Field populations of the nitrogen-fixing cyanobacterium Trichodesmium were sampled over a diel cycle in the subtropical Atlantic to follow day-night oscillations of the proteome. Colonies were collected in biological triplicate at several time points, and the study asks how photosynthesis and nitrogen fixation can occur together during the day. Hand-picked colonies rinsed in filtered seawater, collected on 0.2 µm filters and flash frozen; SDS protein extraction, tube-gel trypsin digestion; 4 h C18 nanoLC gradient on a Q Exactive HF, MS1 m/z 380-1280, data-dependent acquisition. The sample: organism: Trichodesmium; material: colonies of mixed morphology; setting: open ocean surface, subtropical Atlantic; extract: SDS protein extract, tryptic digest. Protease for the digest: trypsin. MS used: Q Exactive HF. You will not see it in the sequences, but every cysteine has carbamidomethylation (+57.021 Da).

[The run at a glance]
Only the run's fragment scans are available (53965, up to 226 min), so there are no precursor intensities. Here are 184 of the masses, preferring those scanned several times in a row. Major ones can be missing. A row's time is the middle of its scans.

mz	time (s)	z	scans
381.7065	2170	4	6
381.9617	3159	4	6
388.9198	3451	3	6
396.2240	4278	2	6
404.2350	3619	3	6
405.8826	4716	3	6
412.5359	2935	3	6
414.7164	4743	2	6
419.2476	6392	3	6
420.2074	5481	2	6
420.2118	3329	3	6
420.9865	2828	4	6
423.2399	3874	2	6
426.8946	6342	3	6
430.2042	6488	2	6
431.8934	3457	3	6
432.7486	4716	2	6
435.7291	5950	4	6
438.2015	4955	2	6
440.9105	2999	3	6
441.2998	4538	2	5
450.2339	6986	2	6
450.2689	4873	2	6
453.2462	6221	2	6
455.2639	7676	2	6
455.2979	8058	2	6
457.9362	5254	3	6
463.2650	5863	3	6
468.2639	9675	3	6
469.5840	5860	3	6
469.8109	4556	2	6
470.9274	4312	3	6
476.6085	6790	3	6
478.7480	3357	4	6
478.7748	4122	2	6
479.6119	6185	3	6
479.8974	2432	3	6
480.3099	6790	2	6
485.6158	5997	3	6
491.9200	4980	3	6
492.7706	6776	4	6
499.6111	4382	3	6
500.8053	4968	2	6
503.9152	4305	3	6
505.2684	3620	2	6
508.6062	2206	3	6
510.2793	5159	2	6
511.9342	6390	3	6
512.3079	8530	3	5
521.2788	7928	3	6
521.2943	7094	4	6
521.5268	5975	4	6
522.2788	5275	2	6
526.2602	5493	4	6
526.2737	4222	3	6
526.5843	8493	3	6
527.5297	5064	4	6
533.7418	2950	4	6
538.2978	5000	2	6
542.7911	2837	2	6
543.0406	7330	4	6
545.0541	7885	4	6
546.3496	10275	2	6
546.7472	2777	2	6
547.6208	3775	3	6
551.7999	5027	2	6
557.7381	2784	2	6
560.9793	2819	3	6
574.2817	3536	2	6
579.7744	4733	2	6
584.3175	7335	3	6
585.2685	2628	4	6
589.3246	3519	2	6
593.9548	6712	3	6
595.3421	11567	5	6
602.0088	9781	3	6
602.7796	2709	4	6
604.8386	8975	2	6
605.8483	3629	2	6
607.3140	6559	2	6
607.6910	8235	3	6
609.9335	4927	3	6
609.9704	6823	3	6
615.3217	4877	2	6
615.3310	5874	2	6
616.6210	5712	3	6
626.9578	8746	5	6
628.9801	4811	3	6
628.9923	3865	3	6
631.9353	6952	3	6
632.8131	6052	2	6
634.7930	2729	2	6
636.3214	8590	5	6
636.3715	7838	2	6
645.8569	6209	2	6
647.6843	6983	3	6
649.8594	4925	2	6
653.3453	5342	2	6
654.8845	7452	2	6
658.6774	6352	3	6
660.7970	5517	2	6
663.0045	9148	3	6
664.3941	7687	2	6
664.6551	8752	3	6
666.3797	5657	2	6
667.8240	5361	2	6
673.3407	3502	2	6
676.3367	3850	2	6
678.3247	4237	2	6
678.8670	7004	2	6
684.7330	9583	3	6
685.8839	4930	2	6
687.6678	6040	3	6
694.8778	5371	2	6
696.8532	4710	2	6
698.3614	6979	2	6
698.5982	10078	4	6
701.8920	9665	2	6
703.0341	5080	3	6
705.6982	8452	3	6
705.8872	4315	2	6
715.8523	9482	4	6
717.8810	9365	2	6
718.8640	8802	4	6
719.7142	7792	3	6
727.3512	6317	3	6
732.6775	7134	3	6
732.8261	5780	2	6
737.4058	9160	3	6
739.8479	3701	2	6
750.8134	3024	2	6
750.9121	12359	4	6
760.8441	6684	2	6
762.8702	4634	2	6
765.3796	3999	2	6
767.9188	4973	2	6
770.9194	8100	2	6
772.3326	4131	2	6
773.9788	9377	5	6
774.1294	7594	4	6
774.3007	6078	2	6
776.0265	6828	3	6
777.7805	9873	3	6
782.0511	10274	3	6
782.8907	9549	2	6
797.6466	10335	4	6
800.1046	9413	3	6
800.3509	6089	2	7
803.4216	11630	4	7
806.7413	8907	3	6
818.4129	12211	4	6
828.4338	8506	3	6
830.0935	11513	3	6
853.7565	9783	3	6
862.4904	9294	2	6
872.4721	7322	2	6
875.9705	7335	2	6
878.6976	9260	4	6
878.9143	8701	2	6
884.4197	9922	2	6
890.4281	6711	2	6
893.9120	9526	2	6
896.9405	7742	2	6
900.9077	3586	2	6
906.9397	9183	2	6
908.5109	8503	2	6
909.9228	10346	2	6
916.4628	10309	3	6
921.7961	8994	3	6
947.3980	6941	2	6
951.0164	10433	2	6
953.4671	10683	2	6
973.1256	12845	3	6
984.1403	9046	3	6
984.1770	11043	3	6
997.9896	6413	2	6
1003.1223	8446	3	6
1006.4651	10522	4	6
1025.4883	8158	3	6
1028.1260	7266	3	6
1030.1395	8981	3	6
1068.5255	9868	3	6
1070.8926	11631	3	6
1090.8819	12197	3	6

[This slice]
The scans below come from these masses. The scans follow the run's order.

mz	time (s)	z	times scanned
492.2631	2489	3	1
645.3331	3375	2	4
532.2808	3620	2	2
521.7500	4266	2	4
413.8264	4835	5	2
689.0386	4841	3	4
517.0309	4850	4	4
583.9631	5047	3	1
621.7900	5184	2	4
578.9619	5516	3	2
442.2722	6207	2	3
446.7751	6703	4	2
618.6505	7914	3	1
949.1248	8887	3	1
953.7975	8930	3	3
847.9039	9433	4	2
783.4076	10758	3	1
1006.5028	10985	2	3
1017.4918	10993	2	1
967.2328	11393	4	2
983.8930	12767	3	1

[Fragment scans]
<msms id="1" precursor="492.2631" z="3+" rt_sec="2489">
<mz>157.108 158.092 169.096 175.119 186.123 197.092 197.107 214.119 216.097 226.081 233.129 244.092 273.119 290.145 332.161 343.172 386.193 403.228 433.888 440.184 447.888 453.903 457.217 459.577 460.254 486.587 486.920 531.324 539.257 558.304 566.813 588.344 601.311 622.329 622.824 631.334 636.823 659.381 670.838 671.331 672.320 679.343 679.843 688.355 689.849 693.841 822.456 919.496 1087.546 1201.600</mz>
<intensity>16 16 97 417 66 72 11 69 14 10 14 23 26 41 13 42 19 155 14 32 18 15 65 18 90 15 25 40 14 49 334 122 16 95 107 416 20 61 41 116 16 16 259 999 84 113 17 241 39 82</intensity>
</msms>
Peptide call: VNEGRPYAGKIDR
Conf.: almost certain
Identified fragments:
157.11	y1-H2O
158.09	y1-NH3
175.12	y1
186.12	a2
197.09	b2-NH3
214.12	b2
216.10	int NE-CO
226.08	int NE-H2O
244.09	int NE
273.12	y2-NH3
290.15	y2
332.16	int PYA
343.17	int EGR
403.23	y3
457.22	int NEGR
460.25	y8++
486.59	p-NH3+++
486.92	p-NH3+++ isotope
531.32	y4
539.26	b5-NH3
558.30	y10-NH3++
566.81	y10++
588.34	y5
622.33	y11-H2O++
622.82	y11-NH3++
631.33	y11++
659.38	y6
679.84	y12-NH3++
688.36	y12++
919.50	y8

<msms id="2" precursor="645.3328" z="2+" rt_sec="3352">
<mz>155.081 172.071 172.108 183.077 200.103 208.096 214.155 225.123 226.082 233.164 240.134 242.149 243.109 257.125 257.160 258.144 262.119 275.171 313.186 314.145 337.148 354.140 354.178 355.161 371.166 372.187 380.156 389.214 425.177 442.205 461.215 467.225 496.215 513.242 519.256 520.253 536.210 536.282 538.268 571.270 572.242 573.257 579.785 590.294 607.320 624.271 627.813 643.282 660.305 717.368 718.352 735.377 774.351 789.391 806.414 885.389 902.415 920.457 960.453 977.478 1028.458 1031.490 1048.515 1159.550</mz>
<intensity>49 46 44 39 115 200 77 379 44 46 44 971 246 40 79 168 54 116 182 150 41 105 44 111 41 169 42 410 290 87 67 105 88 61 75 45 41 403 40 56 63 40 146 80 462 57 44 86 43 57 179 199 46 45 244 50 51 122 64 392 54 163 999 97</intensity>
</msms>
Peptide call: LQAGNAQAFNQK
Conf.: almost certain
Identified fragments:
172.07	int GN
172.11	int QA-CO
200.10	int QA
214.16	a2
225.12	b2-NH3
242.15	b2
243.11	int NQ
257.13	int QAG
257.16	y2-H2O
258.14	y2-NH3
262.12	int FN
275.17	y2
313.19	b3
314.15	int NAQ
371.17	int QAGN
372.19	y3-NH3
389.21	y3
461.22	int QAFN
467.23	b5-NH3
519.26	y4-NH3
536.28	y4
590.29	y5-NH3
607.32	y5
718.35	y6-NH3
735.38	y6
789.39	y7-NH3
806.41	y7
920.46	y8
960.45	y9-NH3
977.48	y9
1031.49	y10-NH3
1048.52	y10
1159.55	y11-NH3

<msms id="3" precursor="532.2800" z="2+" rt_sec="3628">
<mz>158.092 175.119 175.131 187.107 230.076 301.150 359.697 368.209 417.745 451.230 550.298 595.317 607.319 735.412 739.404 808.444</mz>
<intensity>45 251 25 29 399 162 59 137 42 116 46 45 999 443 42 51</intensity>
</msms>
Peptide call: GGDVKGVFER
Conf.: almost certain
Identified fragments:
158.09	y1-NH3
175.12	y1
230.08	b3
359.70	y6-NH3++
368.21	y6++
417.75	y7++
451.23	y3
550.30	y4
595.32	b7-H2O
607.32	y5
735.41	y6

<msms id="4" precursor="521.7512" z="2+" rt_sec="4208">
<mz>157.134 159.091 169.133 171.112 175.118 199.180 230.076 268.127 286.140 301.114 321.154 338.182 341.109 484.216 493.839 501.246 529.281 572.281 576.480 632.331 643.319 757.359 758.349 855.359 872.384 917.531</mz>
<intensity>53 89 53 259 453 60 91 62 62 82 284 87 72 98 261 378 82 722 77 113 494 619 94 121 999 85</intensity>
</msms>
Peptide call: GIDNAAYYR
Conf.: almost certain
Identified fragments:
171.11	b2
175.12	y1
230.08	int DN
268.13	b3-H2O
286.14	b3
301.11	int DNA
321.15	y2-NH3
338.18	y2
484.22	y3-NH3
501.25	y3
572.28	y4
643.32	y5
757.36	y6
855.36	y7-NH3
872.38	y7

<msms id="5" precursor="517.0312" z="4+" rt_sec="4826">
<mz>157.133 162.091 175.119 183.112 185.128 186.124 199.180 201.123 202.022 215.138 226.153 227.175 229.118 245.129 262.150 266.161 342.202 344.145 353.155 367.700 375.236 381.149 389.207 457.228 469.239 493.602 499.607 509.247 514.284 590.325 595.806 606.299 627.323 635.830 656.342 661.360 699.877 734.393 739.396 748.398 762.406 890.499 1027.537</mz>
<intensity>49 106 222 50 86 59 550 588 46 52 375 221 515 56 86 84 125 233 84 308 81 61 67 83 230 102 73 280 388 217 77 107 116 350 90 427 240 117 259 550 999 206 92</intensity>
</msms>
Peptide call: ILDLDPKAGDHKTANTLSR
Conf.: almost certain
Identified fragments:
175.12	y1
183.11	int LS-H2O
199.18	a2
201.12	int LS
215.14	int TL
226.15	int PK
227.18	b2
229.12	int LD
245.13	y2-NH3
262.15	y2
266.16	int HK
342.20	b3
344.15	int DLD
375.24	y3
381.15	int AGDH
457.23	int LDLD
469.24	int PKAGD
514.28	y9++
590.33	y5
606.30	int PKAGDH
627.32	y12-NH3++
635.83	y12++
661.36	y6
699.88	y13++
739.40	y14-H2O++
748.40	y14++
762.41	y7
890.50	y8

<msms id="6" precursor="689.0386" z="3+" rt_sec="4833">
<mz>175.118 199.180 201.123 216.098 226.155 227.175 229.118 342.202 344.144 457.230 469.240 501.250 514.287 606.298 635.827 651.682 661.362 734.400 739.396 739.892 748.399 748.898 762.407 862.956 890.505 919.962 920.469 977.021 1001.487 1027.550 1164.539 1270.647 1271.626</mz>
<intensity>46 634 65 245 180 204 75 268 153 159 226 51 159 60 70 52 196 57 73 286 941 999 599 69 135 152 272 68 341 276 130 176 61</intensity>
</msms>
The same neutral mass as scan 5, in a different charge state and at about the same time. Shared peaks include scan 5's b3, y1, y6, y7, y8, y9++, y12++ and y14++.
Peptide call: ILDLDPKAGDHKTANTLSR
Conf.: almost certain
Identified fragments:
175.12	y1
199.18	a2
201.12	int LS
216.10	int NT
226.16	int PK
227.18	b2
229.12	int LD
342.20	b3
344.14	int DLD
457.23	int LDLD
469.24	int PKAGD
514.29	y9++
606.30	int PKAGDH
635.83	y12++
661.36	y6
739.40	y14-H2O++
739.89	y14-NH3++
748.40	y14++
748.90	y14++ isotope
762.41	y7
890.51	y8
919.96	y17++
920.47	y17++ isotope
1027.55	y9
1270.65	y12

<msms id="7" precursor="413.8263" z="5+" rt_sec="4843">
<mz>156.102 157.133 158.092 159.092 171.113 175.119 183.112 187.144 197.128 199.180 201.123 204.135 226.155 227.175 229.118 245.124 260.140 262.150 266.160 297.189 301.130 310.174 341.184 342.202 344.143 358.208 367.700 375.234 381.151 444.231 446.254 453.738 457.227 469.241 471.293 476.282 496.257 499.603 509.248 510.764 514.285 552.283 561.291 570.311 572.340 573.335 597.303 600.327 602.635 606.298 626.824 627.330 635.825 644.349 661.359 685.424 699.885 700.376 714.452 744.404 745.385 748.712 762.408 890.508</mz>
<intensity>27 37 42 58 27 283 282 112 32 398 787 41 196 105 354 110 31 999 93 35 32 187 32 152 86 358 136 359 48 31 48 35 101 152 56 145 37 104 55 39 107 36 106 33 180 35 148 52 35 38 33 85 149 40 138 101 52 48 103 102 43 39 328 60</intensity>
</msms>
The same neutral mass as scan 5, at another charge and at about the same time. The peaks in common include scan 5's y1, y2, y3, y6, y7, y8, y9++ and y12++.
Peptide call: ILDLDPKAGDHKTANTLSR
Conf.: almost certain
Identified fragments:
158.09	y1-NH3
175.12	y1
183.11	int LS-H2O
199.18	a2
201.12	int LS
226.16	int PK
227.18	b2
229.12	int LD
245.12	y2-NH3
262.15	y2
266.16	int HK
297.19	int PKA
341.18	int DPK
342.20	b3
344.14	int DLD
358.21	y3-NH3
375.23	y3
381.15	int AGDH
457.23	int LDLD
469.24	int PKAGD
476.28	y4
514.29	y9++
570.31	b5
606.30	int PKAGDH
626.82	y12-H2O++
635.83	y12++
661.36	y6
744.40	y7-H2O
745.39	y7-NH3
762.41	y7
890.51	y8

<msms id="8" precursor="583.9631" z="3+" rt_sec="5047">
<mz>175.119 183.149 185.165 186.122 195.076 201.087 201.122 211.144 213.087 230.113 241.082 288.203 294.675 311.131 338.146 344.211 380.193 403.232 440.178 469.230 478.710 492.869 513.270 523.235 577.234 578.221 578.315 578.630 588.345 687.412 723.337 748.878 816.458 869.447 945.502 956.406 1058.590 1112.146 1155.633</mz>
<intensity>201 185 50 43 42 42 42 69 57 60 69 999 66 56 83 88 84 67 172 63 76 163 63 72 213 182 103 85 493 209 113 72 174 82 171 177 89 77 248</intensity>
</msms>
Peptide call: QEAEHPIEEVGKDLR
Conf.: almost certain
Identified fragments:
175.12	y1
183.15	int PI-CO
186.12	int GK
201.09	int EA
211.14	int PI
230.11	a2
241.08	b2-NH3
288.20	y2
294.68	y5++
311.13	b3-H2O
338.15	b6-NH3++
344.21	y6++
403.23	y3
440.18	b4-H2O
469.23	int PIEE
523.24	b9-H2O++
577.23	b5-H2O
578.22	b5-NH3
578.32	y10++
588.35	y5
687.41	y6
723.34	b13-NH3++
816.46	y7
945.50	y8
1058.59	y9
1155.63	y10

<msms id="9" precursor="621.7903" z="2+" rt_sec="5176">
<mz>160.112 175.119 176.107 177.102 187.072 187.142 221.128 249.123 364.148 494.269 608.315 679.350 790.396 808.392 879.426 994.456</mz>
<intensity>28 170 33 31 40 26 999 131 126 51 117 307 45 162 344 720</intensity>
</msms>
Peptide call: TFDAEANGYVR
Conf.: almost certain
Identified fragments:
175.12	y1
187.07	int DA
221.13	a2
249.12	b2
364.15	b3
494.27	y4
608.32	y5
679.35	y6
808.39	y7
879.43	y8
994.46	y9

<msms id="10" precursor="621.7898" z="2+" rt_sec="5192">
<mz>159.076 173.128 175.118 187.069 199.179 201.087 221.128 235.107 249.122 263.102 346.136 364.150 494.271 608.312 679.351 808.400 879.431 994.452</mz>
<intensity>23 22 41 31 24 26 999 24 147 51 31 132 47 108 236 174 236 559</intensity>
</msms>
Same precursor as scan 9 and at about the same time. Shared peaks include that scan's b3, y1, y4, y5, y6, y7, y8 and y9.
Peptide call: TFDAEANGYVR
Conf.: almost certain
Identified fragments:
159.08	int DA-CO
175.12	y1
187.07	int DA
201.09	int AE
221.13	a2
235.11	int FD-CO
249.12	b2
263.10	int FD
346.14	b3-H2O
364.15	b3
494.27	y4
608.31	y5
679.35	y6
808.40	y7
879.43	y8
994.45	y9

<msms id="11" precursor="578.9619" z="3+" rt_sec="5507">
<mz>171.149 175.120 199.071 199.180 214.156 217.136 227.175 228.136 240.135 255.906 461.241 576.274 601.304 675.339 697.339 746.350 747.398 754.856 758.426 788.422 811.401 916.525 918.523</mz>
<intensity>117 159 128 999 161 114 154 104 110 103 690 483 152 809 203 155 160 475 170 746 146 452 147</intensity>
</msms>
Peptide call: LLDTSCEKIVDTANR
Conf.: almost certain
Identified fragments:
175.12	y1
199.18	a2
227.18	b2
461.24	y4
576.27	y5
675.34	y6
697.34	y12++
746.35	y13-NH3++
754.86	y13++
788.42	y7
811.40	y14++
916.53	y8

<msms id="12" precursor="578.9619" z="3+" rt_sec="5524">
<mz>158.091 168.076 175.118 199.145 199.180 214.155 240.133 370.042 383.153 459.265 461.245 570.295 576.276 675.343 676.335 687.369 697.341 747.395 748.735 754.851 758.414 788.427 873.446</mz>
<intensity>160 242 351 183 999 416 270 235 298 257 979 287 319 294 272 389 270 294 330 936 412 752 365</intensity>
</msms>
Same precursor as scan 11 and at about the same time. Shared peaks include scan 11's y1, y4, y5, y6, y7, y12++ and y13++.
Peptide call: LLDTSCEKIVDTANR
Conf.: almost certain
Identified fragments:
158.09	y1-NH3
175.12	y1
199.18	a2
461.25	y4
576.28	y5
675.34	y6
697.34	y12++
754.85	y13++
788.43	y7

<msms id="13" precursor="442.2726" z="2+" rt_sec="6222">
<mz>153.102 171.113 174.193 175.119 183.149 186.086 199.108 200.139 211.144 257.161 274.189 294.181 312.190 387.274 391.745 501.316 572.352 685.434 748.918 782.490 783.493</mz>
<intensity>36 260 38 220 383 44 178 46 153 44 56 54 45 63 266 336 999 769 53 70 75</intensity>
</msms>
Peptide call: TPLANLVR
Conf.: about even
Next best: TPIANLVR - about even
Mass alone cannot separate the I and L versions.
Identified fragments, assuming the first:
171.11	a2
175.12	y1
183.15	int PL-CO
186.09	int AN
199.11	b2
211.14	int PL
257.16	y2-NH3
274.19	y2
294.18	b3-H2O
312.19	b3
387.27	y3
391.75	y7++
501.32	y4
572.35	y5
685.43	y6
782.49	y7

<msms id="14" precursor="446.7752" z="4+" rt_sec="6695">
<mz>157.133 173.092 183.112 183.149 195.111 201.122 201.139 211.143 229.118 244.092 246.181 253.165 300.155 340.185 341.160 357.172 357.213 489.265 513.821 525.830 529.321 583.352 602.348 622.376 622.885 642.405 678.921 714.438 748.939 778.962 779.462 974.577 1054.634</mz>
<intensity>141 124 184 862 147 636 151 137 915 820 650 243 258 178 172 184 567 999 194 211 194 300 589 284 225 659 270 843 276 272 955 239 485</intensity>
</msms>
Peptide call: KVEAIIRPFKLDQVK
Conf.: almost certain
Identified fragments:
201.12	int VE-CO
211.14	b2-NH3
229.12	int VE
244.09	int DQ
246.18	y2
300.16	int VEA
340.19	b3-NH3
357.21	b3
489.27	y4
529.32	int RPFK
583.35	b10-NH3++
602.35	y5
622.38	y10++
678.92	y11++
714.44	y12++
778.96	y13++
974.58	y8
1054.63	b9

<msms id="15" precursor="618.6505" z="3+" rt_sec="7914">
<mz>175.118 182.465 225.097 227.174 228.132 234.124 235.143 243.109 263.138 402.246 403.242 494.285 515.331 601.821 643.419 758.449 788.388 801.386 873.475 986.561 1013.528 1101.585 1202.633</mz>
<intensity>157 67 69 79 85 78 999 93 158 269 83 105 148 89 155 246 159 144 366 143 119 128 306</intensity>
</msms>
Peptide call: YVQNFTDIDDKILNR
Conf.: almost certain
Identified fragments:
175.12	y1
227.17	int IL
228.13	int VQ
235.14	a2
243.11	int QN
263.14	b2
402.25	y3
515.33	y4
601.82	y10++
643.42	y5
758.45	y6
873.48	y7
986.56	y8
1101.59	y9
1202.63	y10

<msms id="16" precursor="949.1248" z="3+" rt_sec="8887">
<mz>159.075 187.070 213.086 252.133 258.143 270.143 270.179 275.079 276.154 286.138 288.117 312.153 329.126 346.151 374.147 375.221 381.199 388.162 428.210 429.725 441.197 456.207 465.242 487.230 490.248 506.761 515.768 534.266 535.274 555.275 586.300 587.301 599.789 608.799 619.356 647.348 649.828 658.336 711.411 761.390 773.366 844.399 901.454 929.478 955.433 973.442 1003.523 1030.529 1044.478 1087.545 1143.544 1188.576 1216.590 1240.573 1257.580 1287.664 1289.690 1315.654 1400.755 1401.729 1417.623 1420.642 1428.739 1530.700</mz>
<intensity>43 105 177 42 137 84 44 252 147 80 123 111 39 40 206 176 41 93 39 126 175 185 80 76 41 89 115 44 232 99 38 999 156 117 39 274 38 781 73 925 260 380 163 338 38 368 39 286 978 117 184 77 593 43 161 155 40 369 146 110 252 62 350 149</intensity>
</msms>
Peptide call: unassigned

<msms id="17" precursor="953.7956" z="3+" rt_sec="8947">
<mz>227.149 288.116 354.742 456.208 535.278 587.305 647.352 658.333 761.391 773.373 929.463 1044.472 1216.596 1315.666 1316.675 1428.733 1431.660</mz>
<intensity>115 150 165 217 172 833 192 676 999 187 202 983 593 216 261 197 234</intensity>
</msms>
Peptide call: no confident match

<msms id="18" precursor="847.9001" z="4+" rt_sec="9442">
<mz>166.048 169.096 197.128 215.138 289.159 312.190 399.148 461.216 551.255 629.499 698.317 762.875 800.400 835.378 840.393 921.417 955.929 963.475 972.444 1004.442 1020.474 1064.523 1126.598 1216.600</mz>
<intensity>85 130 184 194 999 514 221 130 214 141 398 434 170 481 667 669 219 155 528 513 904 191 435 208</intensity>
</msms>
Peptide call: LRAM[Oxidation]FNDGVLTFPAM[Oxidation]NVNDADTKHFFDNR
Conf.: highly likely
Identified fragments:
169.10	int PA
197.13	int LT-H2O
215.14	int LT
289.16	y2
461.22	b8++
551.26	y4
698.32	y5
800.40	b7-CH4SO
835.38	y6
840.39	b15-NH3++
921.42	b8
955.93	y16++
963.48	y7
972.44	y17-CH4SO++
1004.44	y17++
1020.47	b9
1064.52	y8
1216.60	b11-H2O

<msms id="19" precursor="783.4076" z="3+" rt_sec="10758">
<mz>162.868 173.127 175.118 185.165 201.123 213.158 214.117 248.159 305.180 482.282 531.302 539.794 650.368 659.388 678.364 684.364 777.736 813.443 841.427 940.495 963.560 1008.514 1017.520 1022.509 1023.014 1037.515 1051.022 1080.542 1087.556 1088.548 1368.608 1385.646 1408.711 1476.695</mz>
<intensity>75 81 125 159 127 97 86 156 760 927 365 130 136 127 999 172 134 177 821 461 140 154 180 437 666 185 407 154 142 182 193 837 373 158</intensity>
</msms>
Peptide call: RFLNFYVNSEDIRFLEGTK
Conf.: almost certain
Identified fragments:
214.12	int VN
248.16	y2
305.18	y3
482.28	y8++
531.30	b4
539.79	y9++
650.37	a5
678.36	b5
777.74	p-NH3+++
841.43	b6
940.50	b7
963.56	y8
1022.51	b16++
1023.01	y17++
1037.52	b8-NH3
1051.02	b17++
1087.56	y18-H2O++
1368.61	b11-NH3
1385.65	b11
1408.71	y12

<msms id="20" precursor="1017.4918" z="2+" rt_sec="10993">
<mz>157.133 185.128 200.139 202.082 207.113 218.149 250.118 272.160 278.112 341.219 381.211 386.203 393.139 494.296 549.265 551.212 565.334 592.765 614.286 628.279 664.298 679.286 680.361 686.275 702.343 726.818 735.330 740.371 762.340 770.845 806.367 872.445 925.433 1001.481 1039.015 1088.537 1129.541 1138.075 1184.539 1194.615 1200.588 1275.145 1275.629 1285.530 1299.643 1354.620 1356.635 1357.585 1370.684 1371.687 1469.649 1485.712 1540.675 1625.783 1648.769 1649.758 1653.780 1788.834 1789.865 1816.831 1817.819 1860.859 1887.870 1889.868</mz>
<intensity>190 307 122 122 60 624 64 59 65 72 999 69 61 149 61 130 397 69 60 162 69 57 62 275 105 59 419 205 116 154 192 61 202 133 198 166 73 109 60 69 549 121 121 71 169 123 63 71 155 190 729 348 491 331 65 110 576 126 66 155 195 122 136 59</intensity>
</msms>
Peptide call: LASNYDAVAQEAVDAIYAK, carrying a sodium ion in place of a proton (+21.982 Da) at an undetermined site
Conf.: highly likely
Identified fragments:
157.13	a2
185.13	b2
200.14	y2-H2O
202.08	int SN
218.15	y2
250.12	int NY-CO
272.16	b3
278.11	int NY
381.21	y3
386.20	b4
393.14	int NYD
494.30	y4
549.27	b5
565.33	y5
664.30	b6
680.36	y6
735.33	b7
925.43	y17++
1001.48	y9
1129.54	y10
1200.59	y11
1299.64	y12
1354.62	b13
1370.68	y13
1371.69	y13 isotope
1469.65	b14
1485.71	y14
1540.68	b15
1625.78	a16
1648.77	y15
1649.76	y15 isotope
1653.78	b16
1788.83	a17
1816.83	b17
1817.82	b17 isotope
1887.87	b18

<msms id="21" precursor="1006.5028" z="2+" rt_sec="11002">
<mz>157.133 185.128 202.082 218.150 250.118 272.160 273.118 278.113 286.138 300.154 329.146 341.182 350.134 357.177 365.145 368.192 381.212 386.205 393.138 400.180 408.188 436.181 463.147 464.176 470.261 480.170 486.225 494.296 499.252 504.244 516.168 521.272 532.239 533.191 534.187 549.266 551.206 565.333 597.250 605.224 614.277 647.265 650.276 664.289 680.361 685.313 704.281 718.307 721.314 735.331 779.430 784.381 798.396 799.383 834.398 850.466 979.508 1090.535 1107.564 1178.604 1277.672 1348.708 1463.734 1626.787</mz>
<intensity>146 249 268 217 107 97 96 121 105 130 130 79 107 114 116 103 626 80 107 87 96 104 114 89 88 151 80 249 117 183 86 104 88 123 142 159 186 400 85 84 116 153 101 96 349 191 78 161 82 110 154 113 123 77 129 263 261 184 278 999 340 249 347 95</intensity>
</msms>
Compared with scan 20, this peptide measures about 21.98 Da lighter. The peaks in common include scan 20's b5, b6, b7, y2, y3, y4, y5 and y6. Moved by the same mass: that scan's y9 to 979.51, y10 to 1107.56, y11 to 1178.60, y12 to 1277.67, y13 to 1348.71.
Peptide call: LASNYDAVAQEAVDAIYAK
Conf.: almost certain
Identified fragments:
157.13	a2
185.13	b2
202.08	int SN
218.15	y2
250.12	int NY-CO
272.16	b3
273.12	int ASN
278.11	int NY
286.14	int DAV
300.15	int EAV
329.15	int AQE
350.13	int YDA
357.18	int DAVA
365.15	int SNY
368.19	b4-H2O
381.21	y3
386.21	b4
393.14	int NYD
400.18	int AQEA
436.18	int ASNY
464.18	int NYDA
480.17	int SNYD
494.30	y4
521.27	a5
532.24	b5-NH3
549.27	b5
565.33	y5
647.27	b6-NH3
664.29	b6
680.36	y6
718.31	b7-NH3
735.33	b7
779.43	y7
834.40	b8
850.47	y8
979.51	y9
1090.54	y10-NH3
1107.56	y10
1178.60	y11
1277.67	y12
1348.71	y13
1463.73	y14
1626.79	y15

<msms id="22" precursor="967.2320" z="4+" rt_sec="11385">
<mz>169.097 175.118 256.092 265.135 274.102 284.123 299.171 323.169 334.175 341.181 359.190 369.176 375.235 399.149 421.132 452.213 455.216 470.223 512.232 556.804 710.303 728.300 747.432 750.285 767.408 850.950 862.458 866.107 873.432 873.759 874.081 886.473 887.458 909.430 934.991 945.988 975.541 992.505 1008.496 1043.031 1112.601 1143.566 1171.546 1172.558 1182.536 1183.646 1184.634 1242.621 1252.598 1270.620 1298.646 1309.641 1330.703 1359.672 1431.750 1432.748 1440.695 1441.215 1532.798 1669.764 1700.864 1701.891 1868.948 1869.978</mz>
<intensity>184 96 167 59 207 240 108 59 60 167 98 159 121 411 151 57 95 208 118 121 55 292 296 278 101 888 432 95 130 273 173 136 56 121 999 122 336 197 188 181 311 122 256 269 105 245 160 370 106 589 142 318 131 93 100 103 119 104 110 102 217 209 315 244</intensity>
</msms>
Peptide call: not identified

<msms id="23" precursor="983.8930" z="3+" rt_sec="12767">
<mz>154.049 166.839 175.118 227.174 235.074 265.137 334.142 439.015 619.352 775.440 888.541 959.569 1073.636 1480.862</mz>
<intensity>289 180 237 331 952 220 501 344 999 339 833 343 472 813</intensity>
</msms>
Peptide call: SM[Oxidation]VAELIVLANQAIASHLLALGVPAIYR
Conf.: highly likely
Identified fragments:
175.12	y1
227.17	int LI
235.07	b2
334.14	b3
619.35	y5
775.44	y7
888.54	y8
959.57	y9
1480.86	y14

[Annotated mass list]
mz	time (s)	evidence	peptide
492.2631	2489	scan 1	VNEGRPYAGKIDR
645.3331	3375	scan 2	LQAGNAQAFNQK
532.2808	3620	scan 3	GGDVKGVFER
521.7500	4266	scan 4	GIDNAAYYR
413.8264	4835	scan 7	ILDLDPKAGDHKTANTLSR
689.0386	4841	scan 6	ILDLDPKAGDHKTANTLSR
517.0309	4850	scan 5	ILDLDPKAGDHKTANTLSR
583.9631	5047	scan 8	QEAEHPIEEVGKDLR
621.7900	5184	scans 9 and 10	TFDAEANGYVR
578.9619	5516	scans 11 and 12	LLDTSCEKIVDTANR
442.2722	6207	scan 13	TPLANLVR (I or L uncertain)
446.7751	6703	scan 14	KVEAIIRPFKLDQVK
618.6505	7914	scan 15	YVQNFTDIDDKILNR
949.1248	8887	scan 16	not assigned
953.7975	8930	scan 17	not assigned
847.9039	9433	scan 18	LRAM[Oxidation]FNDGVLTFPAM[Oxidation]NVNDADTKHFFDNR
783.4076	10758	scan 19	RFLNFYVNSEDIRFLEGTK
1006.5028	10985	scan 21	LASNYDAVAQEAVDAIYAK
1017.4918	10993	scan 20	LASNYDAVAQEAVDAIYAK with a sodium ion in place of a proton (+21.982 Da); the site is not settled
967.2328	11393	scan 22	not assigned
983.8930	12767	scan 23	SM[Oxidation]VAELIVLANQAIASHLLALGVPAIYR